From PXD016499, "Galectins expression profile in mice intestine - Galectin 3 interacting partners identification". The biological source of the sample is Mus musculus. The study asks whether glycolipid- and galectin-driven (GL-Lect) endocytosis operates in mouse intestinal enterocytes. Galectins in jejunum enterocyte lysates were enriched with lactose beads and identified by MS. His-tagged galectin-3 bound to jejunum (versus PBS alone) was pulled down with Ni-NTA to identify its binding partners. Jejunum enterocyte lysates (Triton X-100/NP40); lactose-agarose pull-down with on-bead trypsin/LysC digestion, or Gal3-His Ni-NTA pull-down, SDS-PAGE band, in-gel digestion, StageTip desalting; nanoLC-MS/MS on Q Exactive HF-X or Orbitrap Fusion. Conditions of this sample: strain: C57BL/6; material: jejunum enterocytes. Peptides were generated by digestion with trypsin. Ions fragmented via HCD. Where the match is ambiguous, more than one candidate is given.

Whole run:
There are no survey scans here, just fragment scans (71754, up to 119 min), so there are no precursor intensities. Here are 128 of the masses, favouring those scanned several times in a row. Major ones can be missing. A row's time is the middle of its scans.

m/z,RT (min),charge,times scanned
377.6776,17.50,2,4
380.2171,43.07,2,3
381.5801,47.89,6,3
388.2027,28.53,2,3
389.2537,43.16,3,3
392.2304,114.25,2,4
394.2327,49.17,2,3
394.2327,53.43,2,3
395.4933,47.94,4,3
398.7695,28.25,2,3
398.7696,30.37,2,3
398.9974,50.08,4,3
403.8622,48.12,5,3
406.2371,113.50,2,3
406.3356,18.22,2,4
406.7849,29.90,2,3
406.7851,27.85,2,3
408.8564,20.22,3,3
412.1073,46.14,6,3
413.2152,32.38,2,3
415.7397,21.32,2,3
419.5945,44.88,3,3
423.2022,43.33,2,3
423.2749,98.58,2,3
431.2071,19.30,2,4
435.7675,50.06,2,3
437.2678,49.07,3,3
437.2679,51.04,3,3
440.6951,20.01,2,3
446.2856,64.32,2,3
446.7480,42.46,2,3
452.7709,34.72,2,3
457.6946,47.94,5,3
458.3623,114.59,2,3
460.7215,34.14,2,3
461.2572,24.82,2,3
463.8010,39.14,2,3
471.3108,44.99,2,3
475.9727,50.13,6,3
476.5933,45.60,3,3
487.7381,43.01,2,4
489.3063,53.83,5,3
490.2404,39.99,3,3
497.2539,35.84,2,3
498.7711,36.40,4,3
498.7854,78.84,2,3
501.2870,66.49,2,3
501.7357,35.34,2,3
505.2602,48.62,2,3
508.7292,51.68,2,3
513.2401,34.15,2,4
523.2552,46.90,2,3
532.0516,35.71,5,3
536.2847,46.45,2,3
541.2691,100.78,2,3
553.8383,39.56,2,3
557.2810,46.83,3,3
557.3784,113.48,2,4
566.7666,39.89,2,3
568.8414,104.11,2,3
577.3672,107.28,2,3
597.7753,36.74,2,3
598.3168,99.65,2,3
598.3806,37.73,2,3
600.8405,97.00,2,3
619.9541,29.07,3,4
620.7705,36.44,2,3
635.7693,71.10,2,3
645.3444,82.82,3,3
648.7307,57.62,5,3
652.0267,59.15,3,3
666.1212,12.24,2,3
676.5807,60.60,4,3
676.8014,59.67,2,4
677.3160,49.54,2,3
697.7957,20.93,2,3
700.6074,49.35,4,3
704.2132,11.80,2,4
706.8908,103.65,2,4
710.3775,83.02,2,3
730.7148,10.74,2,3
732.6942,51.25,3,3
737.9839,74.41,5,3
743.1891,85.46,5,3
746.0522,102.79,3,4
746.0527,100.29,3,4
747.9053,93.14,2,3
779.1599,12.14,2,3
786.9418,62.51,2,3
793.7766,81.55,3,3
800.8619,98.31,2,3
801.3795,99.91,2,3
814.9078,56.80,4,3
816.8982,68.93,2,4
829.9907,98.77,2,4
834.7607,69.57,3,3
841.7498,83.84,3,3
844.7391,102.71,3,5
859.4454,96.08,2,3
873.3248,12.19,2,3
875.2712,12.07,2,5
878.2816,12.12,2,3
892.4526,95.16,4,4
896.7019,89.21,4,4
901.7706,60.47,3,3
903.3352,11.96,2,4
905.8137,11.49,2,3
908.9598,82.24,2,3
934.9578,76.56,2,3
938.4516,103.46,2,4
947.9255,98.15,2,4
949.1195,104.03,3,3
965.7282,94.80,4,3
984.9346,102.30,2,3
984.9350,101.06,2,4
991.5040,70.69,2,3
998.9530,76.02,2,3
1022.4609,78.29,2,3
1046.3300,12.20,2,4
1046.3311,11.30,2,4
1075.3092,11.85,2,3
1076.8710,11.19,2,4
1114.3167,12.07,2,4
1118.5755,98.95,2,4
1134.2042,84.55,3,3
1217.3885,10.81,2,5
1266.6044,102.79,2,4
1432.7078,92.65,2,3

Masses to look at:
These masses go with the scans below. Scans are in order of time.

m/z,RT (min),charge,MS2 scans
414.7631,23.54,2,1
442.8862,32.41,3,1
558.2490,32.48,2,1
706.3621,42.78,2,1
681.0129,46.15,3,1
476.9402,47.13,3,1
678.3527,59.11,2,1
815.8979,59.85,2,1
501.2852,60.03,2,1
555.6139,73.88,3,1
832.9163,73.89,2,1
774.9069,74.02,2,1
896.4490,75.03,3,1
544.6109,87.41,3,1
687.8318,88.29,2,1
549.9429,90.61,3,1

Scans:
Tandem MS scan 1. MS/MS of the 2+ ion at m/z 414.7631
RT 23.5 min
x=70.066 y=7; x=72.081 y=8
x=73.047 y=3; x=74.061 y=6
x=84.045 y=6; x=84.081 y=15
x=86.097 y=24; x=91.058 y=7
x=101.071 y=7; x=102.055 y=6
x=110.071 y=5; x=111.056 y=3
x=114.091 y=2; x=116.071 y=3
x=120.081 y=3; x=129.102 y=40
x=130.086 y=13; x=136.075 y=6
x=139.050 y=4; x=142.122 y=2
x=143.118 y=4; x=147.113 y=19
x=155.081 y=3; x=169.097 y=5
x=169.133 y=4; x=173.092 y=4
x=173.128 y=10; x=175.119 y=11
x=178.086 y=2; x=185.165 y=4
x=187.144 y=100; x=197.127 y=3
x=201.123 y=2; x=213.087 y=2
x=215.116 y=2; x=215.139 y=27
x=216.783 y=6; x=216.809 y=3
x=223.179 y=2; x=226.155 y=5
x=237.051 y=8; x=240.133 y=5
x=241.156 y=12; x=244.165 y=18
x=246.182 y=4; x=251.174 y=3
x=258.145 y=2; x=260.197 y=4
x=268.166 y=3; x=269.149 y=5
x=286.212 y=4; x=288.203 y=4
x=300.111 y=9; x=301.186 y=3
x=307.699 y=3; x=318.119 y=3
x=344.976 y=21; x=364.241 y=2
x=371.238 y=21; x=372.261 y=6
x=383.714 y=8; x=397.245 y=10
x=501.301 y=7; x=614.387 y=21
Assignments: 147.113: y1 +K | 244.165: y2 +P | 372.261: y3 +K | 501.301: y4 +E | 614.387: y5 +L | 307.699: y5(2+) | 364.241: y6(2+) +L | 215.139: b2 +TL | 129.102: y1-H2O | 130.086: y1-NH3 | 226.155: y2-H2O | 197.127: b2-H2O | 74.061: a1 | 187.144: a2 | 240.133: int EK-H2O | 258.145: int EK | 70.066: immonium P | 84.045: immonium E-H2O | 84.081: immonium K-NH3 | 86.097: immonium L/I | 102.055: immonium E
Candidate sequences:
1. TLLEKPK (prob. 95%)

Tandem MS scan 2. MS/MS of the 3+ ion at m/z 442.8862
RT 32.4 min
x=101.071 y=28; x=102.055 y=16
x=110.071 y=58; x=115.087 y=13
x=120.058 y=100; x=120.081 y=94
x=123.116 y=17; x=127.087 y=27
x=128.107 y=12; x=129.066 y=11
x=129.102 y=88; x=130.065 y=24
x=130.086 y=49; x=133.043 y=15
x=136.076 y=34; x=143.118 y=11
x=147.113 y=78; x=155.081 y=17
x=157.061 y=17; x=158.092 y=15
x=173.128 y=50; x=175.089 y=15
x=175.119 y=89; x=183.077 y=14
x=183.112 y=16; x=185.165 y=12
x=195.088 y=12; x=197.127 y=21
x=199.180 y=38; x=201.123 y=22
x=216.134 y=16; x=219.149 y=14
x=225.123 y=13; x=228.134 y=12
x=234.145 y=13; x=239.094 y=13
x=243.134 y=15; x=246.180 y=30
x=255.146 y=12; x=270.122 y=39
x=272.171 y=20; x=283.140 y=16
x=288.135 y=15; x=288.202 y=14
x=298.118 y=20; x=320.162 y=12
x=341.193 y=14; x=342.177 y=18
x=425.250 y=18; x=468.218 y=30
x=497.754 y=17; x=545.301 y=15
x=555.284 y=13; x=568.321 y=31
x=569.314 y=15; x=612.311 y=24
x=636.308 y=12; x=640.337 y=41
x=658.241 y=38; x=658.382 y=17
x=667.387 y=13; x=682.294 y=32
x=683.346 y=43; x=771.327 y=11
Assignments: 147.113: y1 +K | 234.145: y2 +S | 555.284: y5 +PHS | 612.311: y6 +G | 683.346: y7 +A | 342.177: y7(2+) | 129.102: y1-H2O | 130.086: y1-NH3 | 216.134: y2-H2O | 497.754: y10-NH3(2+) | 298.118: b2-H2O | 102.055: a1 | 288.135: a2 | 101.071: immonium Q | 110.071: immonium H
Candidate sequences:
1. EWQSLAGPHSSK (prob. 90%)

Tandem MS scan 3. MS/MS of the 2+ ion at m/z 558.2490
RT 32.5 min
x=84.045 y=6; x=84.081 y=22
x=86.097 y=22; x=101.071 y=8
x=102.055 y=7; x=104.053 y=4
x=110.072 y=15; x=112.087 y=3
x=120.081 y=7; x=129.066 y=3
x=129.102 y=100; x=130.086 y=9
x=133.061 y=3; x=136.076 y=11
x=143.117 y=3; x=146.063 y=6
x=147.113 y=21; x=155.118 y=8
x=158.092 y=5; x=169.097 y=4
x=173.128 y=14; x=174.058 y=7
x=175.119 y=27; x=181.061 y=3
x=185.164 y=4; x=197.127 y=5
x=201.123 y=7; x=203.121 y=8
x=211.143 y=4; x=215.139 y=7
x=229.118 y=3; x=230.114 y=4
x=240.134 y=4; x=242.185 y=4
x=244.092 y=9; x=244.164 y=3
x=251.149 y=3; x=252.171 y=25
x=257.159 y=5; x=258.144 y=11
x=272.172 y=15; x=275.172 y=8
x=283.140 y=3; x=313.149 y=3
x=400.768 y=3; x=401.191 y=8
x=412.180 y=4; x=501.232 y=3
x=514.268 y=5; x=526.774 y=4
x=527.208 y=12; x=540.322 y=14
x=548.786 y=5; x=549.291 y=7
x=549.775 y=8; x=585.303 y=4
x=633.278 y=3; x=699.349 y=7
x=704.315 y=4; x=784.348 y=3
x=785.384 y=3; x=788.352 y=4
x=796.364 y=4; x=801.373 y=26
Assignments: 175.119: y1 +R | 272.172: y2 +P | 514.268: y4 +NQ | 585.303: y5 +A | 699.349: y6 +N | 174.058: b1 +[Acetyl]-M | 158.092: y1-NH3 | 146.063: a1 | 84.045: immonium Q-NH3 | 101.071: immonium Q | 104.053: immonium M | 112.087: immonium R-NH3
Candidate sequences:
1. [Acetyl]-MDQNANQPR (prob. 90%)

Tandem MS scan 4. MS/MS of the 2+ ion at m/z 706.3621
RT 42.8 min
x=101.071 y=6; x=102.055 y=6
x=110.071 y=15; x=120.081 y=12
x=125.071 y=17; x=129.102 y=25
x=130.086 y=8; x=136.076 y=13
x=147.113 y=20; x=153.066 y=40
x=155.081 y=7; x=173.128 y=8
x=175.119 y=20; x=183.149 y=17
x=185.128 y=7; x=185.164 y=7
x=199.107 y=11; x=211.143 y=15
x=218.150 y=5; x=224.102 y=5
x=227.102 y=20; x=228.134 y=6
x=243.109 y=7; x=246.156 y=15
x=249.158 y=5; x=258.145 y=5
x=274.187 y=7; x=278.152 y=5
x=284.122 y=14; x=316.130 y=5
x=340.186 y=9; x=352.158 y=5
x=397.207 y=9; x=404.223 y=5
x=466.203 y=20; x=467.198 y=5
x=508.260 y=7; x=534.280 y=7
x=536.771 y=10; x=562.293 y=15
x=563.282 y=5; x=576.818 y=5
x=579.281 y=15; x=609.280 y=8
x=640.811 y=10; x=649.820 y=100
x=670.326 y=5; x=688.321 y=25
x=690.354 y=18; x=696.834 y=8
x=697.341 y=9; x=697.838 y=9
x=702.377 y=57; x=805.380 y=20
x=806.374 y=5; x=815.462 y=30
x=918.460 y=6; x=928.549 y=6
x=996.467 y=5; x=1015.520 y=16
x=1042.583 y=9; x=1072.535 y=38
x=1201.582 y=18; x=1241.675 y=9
Assignments: 175.119: y1 +R | 404.223: y4 +ATG | 562.293: y6 +GT | 690.354: y7 +Q | 805.380: y8 +D | 918.460: y9 +I | 1015.520: y10 +P | 508.260: y10(2+) | 1072.535: y11 +G | 536.771: y11(2+) | 1201.582: y12 +E | 649.820: y13(2+) +P | 211.143: b2 +IP | 340.186: b3 +E | 397.207: b4 +G | 640.811: y13-H2O(2+) | 183.149: a2 | 697.838: parent-NH3(2+) | 284.122: int PEG | 101.071: immonium Q | 102.055: immonium E
Candidate sequences:
1. IPEGPIDQGTATGR (prob. 99%)

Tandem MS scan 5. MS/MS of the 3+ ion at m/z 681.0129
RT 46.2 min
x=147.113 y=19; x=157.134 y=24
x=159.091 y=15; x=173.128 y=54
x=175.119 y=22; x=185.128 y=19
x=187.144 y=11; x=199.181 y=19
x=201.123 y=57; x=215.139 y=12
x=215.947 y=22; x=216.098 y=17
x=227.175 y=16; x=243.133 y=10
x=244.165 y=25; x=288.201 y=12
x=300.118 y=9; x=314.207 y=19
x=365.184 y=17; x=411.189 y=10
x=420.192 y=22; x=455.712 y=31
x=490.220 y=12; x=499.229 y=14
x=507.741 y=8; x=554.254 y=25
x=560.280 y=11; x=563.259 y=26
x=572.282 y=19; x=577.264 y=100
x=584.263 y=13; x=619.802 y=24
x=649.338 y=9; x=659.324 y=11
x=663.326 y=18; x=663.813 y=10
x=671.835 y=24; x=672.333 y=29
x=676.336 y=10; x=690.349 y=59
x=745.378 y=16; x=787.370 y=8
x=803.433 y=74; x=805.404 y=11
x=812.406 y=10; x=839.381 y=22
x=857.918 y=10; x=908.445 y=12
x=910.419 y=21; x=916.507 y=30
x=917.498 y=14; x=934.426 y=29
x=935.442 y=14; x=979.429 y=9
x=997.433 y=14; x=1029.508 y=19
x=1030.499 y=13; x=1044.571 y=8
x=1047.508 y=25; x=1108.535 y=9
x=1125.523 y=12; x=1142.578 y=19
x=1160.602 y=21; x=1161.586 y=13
Assignments: 147.113: y1 +K | 365.184: y3 +SM | 577.264: y5 +PD | 690.349: y6 +L | 803.433: y7 +I | 916.507: y8 +L | 1044.571: y9 +Q | 584.263: b5 | 839.381: b8 +PSA | 420.192: b8(2+) | 910.419: b9 +A | 455.712: b9(2+) | 499.229: b10(2+) +S | 1125.523: b11 +Q | 563.259: b11(2+) | 619.802: b12(2+) +L | 676.336: b13(2+) +I | 672.333: y6-H2O | 411.189: b8-H2O(2+) | 979.429: b10-H2O | 490.220: b10-H2O(2+) | 554.254: b11-H2O(2+) | 199.181: int LI-CO | 216.098: int SQ | 227.175: int LI | 300.118: int PDS
Candidate sequences:
1. KHC[Carbamidomethyl]ASPSAASQLILPDSMK (prob. 99%)

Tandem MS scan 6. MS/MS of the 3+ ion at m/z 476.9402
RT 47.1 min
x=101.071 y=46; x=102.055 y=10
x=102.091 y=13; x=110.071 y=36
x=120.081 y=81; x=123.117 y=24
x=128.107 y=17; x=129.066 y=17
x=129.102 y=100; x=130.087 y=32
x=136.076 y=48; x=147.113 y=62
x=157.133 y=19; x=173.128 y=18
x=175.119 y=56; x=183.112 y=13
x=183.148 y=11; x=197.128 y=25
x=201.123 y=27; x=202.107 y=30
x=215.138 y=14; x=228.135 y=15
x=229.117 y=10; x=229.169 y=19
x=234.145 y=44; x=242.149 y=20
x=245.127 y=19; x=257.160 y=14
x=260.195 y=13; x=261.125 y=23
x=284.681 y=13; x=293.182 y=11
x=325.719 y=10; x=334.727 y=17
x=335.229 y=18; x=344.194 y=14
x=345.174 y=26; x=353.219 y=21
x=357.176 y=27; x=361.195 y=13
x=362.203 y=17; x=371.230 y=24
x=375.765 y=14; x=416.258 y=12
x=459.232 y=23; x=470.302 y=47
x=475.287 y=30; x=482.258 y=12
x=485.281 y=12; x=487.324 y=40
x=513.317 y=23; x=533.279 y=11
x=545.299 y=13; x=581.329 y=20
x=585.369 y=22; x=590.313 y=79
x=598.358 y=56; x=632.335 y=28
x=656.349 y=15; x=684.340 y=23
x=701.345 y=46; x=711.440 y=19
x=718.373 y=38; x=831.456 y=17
Assignments: 147.113: y1 +K | 234.145: y2 +S | 362.203: y3 +Q | 475.287: y4 +L | 590.313: y5 +D | 718.373: y6 +Q | 831.456: y7 +L | 371.230: b3 +KLE | 470.302: b4 +V | 598.358: b5 +Q | 711.440: b6 +L | 129.102: y1-H2O | 130.087: y1-NH3 | 344.194: y3-H2O | 345.174: y3-NH3 | 701.345: y6-NH3 | 353.219: b3-H2O | 581.329: b5-NH3 | 357.176: int EVQ | 101.071: immonium Q | 102.055: immonium E
Candidate sequences:
1. KLEVQLQDLQSK (prob. 99%)

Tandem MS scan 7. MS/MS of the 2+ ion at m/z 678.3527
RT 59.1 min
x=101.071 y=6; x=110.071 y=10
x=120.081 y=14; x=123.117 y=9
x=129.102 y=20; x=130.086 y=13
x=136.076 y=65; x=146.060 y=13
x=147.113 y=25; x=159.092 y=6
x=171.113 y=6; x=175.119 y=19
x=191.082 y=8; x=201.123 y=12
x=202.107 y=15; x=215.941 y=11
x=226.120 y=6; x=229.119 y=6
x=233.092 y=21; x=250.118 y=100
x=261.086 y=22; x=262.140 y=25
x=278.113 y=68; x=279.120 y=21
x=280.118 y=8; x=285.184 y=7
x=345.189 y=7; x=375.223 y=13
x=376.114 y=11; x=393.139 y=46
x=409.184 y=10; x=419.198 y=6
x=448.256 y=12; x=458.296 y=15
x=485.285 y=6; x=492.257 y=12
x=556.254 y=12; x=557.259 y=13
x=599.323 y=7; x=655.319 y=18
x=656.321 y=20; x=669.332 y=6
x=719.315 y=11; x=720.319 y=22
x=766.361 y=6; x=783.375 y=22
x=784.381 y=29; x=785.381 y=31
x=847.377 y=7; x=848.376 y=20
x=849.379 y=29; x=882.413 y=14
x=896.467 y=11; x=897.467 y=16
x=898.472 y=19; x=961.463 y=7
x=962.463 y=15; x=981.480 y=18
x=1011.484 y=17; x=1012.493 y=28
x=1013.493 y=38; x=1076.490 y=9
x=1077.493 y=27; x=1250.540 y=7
Assignments: 147.113: y1 +K | 262.140: y2 +D | 375.223: y3 +L | 882.413: b7 | 981.480: b8 +V | 129.102: y1-H2O | 130.086: y1-NH3 | 120.081: immonium F | 136.076: immonium Y | 159.092: immonium W
Candidate sequences:
1. [Acetyl]-GSFKYAWVLDK (prob. 40%)
2. another sequence or form (prob. 60%)

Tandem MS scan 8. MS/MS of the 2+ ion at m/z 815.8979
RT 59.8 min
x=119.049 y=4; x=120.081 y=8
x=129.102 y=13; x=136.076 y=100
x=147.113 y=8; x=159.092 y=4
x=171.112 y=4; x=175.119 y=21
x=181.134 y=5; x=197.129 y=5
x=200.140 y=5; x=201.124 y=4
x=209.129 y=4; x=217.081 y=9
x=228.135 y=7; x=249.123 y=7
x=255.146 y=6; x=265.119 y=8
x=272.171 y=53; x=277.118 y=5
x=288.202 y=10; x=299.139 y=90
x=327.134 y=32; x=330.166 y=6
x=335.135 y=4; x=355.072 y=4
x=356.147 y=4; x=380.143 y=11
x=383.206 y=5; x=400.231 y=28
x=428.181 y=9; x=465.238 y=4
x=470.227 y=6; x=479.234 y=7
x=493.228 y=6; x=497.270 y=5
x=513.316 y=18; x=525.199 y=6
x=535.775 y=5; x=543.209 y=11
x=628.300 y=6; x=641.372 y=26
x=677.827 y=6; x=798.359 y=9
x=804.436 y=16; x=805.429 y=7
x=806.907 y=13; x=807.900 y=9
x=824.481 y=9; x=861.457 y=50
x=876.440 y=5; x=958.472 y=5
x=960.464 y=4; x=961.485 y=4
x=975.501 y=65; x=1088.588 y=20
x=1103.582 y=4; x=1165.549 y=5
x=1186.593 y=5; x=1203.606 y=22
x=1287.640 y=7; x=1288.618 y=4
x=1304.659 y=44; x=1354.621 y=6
Assignments: 175.119: y1 +R | 272.171: y2 +P | 400.231: y3 +Q | 513.316: y4 +I | 641.372: y5 +Q | 804.436: y6 +Y | 861.457: y7 +G | 975.501: y8 +N | 1088.588: y9 +L | 1203.606: y10 +D | 1304.659: y11 +T | 327.134: b2 +YY | 428.181: b3 +T | 543.209: b4 +D | 255.146: y2-NH3 | 383.206: y3-NH3 | 958.472: y8-NH3 | 1186.593: y10-NH3 | 1287.640: y11-NH3 | 525.199: b4-H2O | 299.139: a2 | 200.140: int LN-CO | 217.081: int TD | 228.135: int LN | 265.119: int YT | 330.166: int TDL | 335.135: int NGY | 380.143: int YTD | 493.228: int YTDL | 136.076: immonium Y
Candidate sequences:
1. YYTDLNGYQIQPR (prob. 99%)

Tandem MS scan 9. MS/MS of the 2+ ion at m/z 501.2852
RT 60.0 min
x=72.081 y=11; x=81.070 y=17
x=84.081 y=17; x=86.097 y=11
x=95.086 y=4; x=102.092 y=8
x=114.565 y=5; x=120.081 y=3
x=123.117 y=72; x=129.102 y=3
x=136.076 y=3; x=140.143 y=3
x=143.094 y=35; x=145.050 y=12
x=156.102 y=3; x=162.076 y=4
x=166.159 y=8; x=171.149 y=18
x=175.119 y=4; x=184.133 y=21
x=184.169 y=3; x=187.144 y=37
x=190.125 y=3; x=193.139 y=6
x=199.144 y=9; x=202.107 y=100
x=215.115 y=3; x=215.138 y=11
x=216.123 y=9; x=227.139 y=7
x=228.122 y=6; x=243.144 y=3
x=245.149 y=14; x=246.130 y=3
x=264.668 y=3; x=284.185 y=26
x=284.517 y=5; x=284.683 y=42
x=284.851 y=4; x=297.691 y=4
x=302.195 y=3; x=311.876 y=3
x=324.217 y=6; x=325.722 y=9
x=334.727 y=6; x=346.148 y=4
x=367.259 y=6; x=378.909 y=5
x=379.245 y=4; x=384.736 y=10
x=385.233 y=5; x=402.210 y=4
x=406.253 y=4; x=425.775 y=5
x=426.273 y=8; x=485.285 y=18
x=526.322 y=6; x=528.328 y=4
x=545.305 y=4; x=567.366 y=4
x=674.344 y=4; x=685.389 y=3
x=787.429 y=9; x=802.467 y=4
Assignments: 175.119: y1 +R | 545.305: y5 | 674.344: y6 +E | 787.429: y7 +L | 215.138: b2 +TI | 187.144: a2 | 86.097: immonium L/I
Candidate sequences:
1. TILEELGAR (prob. 90%)

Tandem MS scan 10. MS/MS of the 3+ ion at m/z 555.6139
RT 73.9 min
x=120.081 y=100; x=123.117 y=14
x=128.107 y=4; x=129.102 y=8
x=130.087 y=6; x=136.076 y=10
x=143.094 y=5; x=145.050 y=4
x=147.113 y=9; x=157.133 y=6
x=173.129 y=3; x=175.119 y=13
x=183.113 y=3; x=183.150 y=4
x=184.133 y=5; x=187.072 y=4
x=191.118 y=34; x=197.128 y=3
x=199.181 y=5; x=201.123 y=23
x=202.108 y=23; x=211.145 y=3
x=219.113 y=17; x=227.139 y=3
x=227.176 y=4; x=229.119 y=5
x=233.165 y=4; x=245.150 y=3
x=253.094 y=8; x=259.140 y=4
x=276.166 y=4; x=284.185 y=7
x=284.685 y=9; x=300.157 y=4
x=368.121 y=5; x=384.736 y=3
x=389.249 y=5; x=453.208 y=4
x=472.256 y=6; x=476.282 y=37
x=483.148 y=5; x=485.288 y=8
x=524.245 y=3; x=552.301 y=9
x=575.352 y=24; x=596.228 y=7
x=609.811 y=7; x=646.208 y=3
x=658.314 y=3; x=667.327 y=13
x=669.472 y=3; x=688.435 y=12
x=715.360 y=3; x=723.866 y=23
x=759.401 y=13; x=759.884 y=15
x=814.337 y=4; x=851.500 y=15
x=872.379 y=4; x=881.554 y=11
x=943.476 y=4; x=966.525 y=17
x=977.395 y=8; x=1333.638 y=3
Assignments: 175.119: y1 +R | 276.166: y2 +T | 389.249: y3 +L | 476.282: y4 +S | 575.352: y5 +V | 688.435: y6 +L | 851.500: y7 +Y | 966.525: y8 +D | 552.301: y9(2+) +H | 609.811: y10(2+) +D | 1333.638: y11 +D | 667.327: y11(2+) | 723.866: y12(2+) +I | 219.113: b2 +FA | 814.337: b7 | 977.395: b8 +Y | 259.140: y2-NH3 | 658.314: y11-H2O(2+) | 191.118: a2 | 173.129: int SL-CO | 183.113: int SL-H2O | 201.123: int SL | 229.119: int ID | 253.094: int DH | 300.157: int AID | 368.121: int DDH | 483.148: int DDHD | 120.081: immonium F | 136.076: immonium Y
Candidate sequences:
1. FAIDDHDYLVSLTR (prob. 99%)

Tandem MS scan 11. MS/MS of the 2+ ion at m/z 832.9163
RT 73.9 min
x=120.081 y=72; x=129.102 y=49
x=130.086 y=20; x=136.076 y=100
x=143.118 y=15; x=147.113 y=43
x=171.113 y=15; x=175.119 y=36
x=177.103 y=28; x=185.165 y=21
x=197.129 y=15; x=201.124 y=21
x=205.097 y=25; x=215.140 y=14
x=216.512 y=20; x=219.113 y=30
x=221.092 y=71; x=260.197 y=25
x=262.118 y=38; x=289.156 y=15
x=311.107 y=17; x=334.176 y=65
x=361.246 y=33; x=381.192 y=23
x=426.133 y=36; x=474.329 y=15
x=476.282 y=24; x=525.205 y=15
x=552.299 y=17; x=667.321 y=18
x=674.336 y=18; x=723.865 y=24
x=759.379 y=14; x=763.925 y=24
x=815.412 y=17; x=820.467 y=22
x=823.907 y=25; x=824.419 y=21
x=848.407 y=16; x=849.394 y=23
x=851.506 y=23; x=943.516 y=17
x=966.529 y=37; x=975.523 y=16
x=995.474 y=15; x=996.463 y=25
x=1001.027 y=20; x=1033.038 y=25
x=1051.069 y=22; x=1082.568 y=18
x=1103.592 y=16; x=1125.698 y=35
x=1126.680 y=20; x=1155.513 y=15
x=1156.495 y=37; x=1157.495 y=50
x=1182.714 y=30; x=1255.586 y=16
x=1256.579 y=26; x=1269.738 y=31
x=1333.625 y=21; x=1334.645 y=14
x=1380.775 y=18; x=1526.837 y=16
Same neutral mass as scan 10, in a different charge state and at about the same time. Shared peaks include that scan's y1, y4, y7, y8, y9(2+), y11, y11(2+) and y12(2+).
Assignments: 175.119: y1 +R | 476.282: y4 +SLT | 851.506: y7 +YLV | 966.529: y8 +D | 1103.592: y9 +H | 552.299: y9(2+) | 1333.625: y11 +DD | 667.321: y11(2+) | 723.865: y12(2+) +I | 759.379: y13(2+) +A | 219.113: b2 +FA | 823.907: parent-H2O(2+) | 824.419: parent-NH3(2+) | 120.081: immonium F | 136.076: immonium Y
Candidate sequences:
1. FAIDDHDYLVSLTR (prob. 99%)

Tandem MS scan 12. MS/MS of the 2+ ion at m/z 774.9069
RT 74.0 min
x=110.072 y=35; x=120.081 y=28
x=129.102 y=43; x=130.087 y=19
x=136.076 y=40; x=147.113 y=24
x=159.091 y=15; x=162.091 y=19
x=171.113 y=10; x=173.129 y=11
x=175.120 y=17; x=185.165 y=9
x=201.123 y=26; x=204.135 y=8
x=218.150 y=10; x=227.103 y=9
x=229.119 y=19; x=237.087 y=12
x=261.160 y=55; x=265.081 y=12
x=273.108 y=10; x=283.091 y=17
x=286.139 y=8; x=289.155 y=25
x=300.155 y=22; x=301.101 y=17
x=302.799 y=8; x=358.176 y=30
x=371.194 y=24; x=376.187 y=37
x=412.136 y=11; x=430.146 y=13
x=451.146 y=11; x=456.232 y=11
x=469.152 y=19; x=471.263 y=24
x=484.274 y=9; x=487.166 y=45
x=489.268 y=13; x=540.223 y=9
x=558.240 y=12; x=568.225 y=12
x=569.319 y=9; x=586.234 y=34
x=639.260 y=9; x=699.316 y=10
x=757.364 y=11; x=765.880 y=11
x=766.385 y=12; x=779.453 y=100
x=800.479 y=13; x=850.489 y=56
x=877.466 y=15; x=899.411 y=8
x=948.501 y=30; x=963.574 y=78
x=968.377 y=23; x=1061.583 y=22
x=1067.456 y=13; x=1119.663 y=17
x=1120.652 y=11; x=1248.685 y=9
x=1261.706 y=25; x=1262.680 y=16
Assignments: 175.120: y1 +R | 456.232: y4 +SHG | 569.319: y5 +L | 779.453: y7 +PL | 850.489: y8 +A | 963.574: y9 +L | 1119.663: y11 +GV | 301.101: b2 +[Acetyl]-EE | 430.146: b3 +E | 487.166: b4 +G | 586.234: b5 +V | 699.316: b6 +L | 283.091: b2-H2O | 412.136: b3-H2O | 469.152: b4-H2O | 568.225: b5-H2O | 273.108: a2 | 558.240: a5 | 766.385: parent-NH3(2+) | 286.139: int EGV | 110.072: immonium H
Candidate sequences:
1. [Acetyl]-EEEGVLAPLLSHGR (prob. 70%)
2. another sequence or form (prob. 30%)

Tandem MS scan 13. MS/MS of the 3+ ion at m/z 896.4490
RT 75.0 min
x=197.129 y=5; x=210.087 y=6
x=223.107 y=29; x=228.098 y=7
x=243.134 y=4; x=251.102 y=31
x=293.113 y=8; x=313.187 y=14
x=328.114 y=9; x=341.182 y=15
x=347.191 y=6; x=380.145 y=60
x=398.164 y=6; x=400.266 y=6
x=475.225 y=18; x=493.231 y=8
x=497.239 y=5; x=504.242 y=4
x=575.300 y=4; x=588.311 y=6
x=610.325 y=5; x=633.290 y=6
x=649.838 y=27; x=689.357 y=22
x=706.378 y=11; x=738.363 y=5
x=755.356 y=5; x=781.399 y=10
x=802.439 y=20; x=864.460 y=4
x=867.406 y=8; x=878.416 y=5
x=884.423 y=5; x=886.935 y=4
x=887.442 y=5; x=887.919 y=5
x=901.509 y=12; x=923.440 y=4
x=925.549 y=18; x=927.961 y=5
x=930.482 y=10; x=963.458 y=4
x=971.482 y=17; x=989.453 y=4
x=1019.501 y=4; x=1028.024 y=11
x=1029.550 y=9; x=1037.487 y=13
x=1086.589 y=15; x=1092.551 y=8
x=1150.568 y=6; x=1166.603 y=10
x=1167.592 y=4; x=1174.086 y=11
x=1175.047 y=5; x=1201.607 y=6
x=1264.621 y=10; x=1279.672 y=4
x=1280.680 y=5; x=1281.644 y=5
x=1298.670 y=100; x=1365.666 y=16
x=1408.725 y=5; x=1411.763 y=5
Assignments: 930.482: y8 | 1029.550: y9 +V | 1166.603: y10 +H | 1279.672: y11 +L | 1408.725: y12 +E | 927.961: y16(2+) | 971.482: y17(2+) +S | 1028.024: y18(2+) +L | 1092.551: y19(2+) +E | 1174.086: y20(2+) +Y | 228.098: b2 +[Acetyl]-QG | 341.182: b3 +L | 504.242: b4 +Y | 633.290: b5 +E | 575.300: y10-NH3(2+) | 1019.501: y18-NH3(2+) | 210.087: b2-H2O | 313.187: a3 | 493.231: int YELS | 1280.680: y11 M+1
Candidate sequences:
1. [Acetyl]-QGLYELSANNFELHVSQGNHFIK (prob. 90%)

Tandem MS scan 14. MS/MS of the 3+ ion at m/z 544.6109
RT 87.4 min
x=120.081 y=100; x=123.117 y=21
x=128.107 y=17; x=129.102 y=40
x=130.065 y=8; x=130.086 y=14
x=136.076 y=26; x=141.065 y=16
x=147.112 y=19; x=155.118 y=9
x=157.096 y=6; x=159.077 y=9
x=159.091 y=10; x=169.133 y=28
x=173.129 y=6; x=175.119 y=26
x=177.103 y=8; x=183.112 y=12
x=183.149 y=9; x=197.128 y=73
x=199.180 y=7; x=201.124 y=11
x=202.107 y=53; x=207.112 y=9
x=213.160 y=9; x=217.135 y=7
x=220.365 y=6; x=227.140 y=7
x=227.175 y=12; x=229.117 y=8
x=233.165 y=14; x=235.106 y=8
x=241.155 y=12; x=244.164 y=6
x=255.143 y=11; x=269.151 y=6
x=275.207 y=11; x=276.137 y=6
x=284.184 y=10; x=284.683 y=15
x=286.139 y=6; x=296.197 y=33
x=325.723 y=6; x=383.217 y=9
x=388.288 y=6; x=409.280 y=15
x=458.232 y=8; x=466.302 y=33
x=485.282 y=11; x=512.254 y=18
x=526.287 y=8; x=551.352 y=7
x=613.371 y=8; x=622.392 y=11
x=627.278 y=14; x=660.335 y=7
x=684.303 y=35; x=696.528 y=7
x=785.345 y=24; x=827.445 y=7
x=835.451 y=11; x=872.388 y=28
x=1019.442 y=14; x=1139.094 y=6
Assignments: 175.119: y1 +R | 383.217: y3 +HA | 512.254: y4 +E | 627.278: y5 +D | 684.303: y6 +G | 785.345: y7 +T | 872.388: y8 +S | 1019.442: y9 +F | 197.128: b2 +[Delta:H(2)C(2)]-LG | 296.197: b3 +V | 409.280: b4 +L | 466.302: b5 +G | 613.371: b6 +F | 169.133: a2 | 129.102: int GV-CO | 141.065: int TG-H2O | 157.096: int GV | 159.077: int TG | 207.112: int FS-CO | 213.160: int VL | 235.106: int FS | 120.081: immonium F
Candidate sequences:
1. [Delta:H(2)C(2)]-LGVLGFFSTGDEHAR (prob. 90%)

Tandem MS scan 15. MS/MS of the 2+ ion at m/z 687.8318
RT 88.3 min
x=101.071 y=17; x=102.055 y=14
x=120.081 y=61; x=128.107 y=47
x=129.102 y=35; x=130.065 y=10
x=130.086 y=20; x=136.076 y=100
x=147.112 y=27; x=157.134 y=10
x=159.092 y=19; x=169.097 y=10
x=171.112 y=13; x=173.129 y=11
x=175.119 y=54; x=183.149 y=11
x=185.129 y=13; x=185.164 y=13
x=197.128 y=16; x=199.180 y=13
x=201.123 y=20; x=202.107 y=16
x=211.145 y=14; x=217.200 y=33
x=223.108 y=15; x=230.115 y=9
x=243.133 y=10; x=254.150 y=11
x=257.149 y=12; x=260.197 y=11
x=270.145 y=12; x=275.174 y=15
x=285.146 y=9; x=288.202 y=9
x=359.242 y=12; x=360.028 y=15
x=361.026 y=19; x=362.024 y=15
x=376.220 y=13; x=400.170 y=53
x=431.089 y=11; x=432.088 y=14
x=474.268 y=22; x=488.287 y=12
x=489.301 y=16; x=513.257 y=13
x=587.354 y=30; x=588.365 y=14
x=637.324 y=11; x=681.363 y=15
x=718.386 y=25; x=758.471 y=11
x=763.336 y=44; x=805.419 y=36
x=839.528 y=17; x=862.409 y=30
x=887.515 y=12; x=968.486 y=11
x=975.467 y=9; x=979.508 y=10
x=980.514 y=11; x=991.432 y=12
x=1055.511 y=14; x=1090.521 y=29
Assignments: 175.119: y1 +R | 488.287: y4 +VVD | 763.336: y6 +C[Carbamidomethyl]D | 862.409: y7 +V | 1090.521: y9 +DL | 285.146: b2 +[Acetyl]-LE | 400.170: b3 +D | 513.257: b4 +L | 128.107: a1 | 257.149: a2 | 102.055: immonium E
Candidate sequences:
1. [Acetyl]-LEDLVC[Carbamidomethyl]DVVDR (prob. 85%)
2. another sequence or form (prob. 15%)

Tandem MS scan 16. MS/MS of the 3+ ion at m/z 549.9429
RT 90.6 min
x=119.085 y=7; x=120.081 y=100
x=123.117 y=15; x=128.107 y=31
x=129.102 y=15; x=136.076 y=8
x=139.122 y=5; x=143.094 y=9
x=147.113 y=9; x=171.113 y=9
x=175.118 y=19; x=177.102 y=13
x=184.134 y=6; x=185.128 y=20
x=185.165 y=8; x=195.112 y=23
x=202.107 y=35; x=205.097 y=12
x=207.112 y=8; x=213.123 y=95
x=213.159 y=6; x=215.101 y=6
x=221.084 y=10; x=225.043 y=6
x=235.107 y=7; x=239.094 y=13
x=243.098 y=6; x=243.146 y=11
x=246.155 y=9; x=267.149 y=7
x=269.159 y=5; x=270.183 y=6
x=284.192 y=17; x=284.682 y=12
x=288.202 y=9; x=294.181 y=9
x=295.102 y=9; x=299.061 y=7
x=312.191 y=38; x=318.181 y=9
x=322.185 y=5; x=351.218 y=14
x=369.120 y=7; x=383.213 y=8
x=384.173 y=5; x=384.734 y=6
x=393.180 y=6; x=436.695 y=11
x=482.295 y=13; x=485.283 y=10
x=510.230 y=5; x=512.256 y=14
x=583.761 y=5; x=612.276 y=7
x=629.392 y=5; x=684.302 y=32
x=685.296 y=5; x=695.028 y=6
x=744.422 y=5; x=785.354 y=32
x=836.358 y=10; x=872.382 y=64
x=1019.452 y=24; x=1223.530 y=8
Relative to scan 14, the neutral mass is about 16.00 Da heavier. The peaks in common include that scan's y1, y3, y4, y6, y7, y8 and y9. Shifted by that mass: scan 14's b2 to 213.123, b3 to 312.191, b5 to 482.295.
Assignments: 175.118: y1 +R | 246.155: y2 +A | 383.213: y3 +H | 512.256: y4 +E | 684.302: y6 +GD | 785.354: y7 +T | 393.180: y7(2+) | 872.382: y8 +S | 436.695: y8(2+) | 1019.452: y9 +F | 510.230: y9(2+) | 583.761: y10(2+) +F | 1223.530: y11 +G | 612.276: y11(2+) | 213.123: b2 +[Acetyl]-LG | 312.191: b3 +V | 482.295: b5 +LG | 384.173: y7-H2O(2+) | 195.112: b2-H2O | 294.181: b3-H2O | 128.107: a1 | 185.128: a2 | 171.113: int LG | 177.102: int GF-CO | 185.165: int VL-CO | 205.097: int GF | 207.112: int FS-CO | 213.159: int VL | 235.107: int FS | 270.183: int GVL | 318.181: int LGF | 120.081: immonium F
Candidate sequences:
1. [Acetyl]-LGVLGFFSTGDEHAR (prob. 85%)
2. another sequence or form (prob. 15%)

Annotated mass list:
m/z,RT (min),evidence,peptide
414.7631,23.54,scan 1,TLLEKPK
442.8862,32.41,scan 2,EWQSLAGPHSSK
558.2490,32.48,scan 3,[Acetyl]-MDQNANQPR
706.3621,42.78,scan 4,IPEGPIDQGTATGR
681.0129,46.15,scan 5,KHC[Carbamidomethyl]ASPSAASQLILPDSMK
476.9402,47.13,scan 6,KLEVQLQDLQSK
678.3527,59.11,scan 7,[Acetyl]-GSFKYAWVLDK (only a guess)
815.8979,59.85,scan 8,YYTDLNGYQIQPR
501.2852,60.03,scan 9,TILEELGAR
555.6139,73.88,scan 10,FAIDDHDYLVSLTR
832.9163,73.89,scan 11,FAIDDHDYLVSLTR
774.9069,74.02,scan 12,[Acetyl]-EEEGVLAPLLSHGR (uncertain)
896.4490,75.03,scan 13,[Acetyl]-QGLYELSANNFELHVSQGNHFIK
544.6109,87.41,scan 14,[Delta:H(2)C(2)]-LGVLGFFSTGDEHAR
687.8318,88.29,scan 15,[Acetyl]-LEDLVC[Carbamidomethyl]DVVDR
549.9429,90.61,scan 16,[Acetyl]-LGVLGFFSTGDEHAR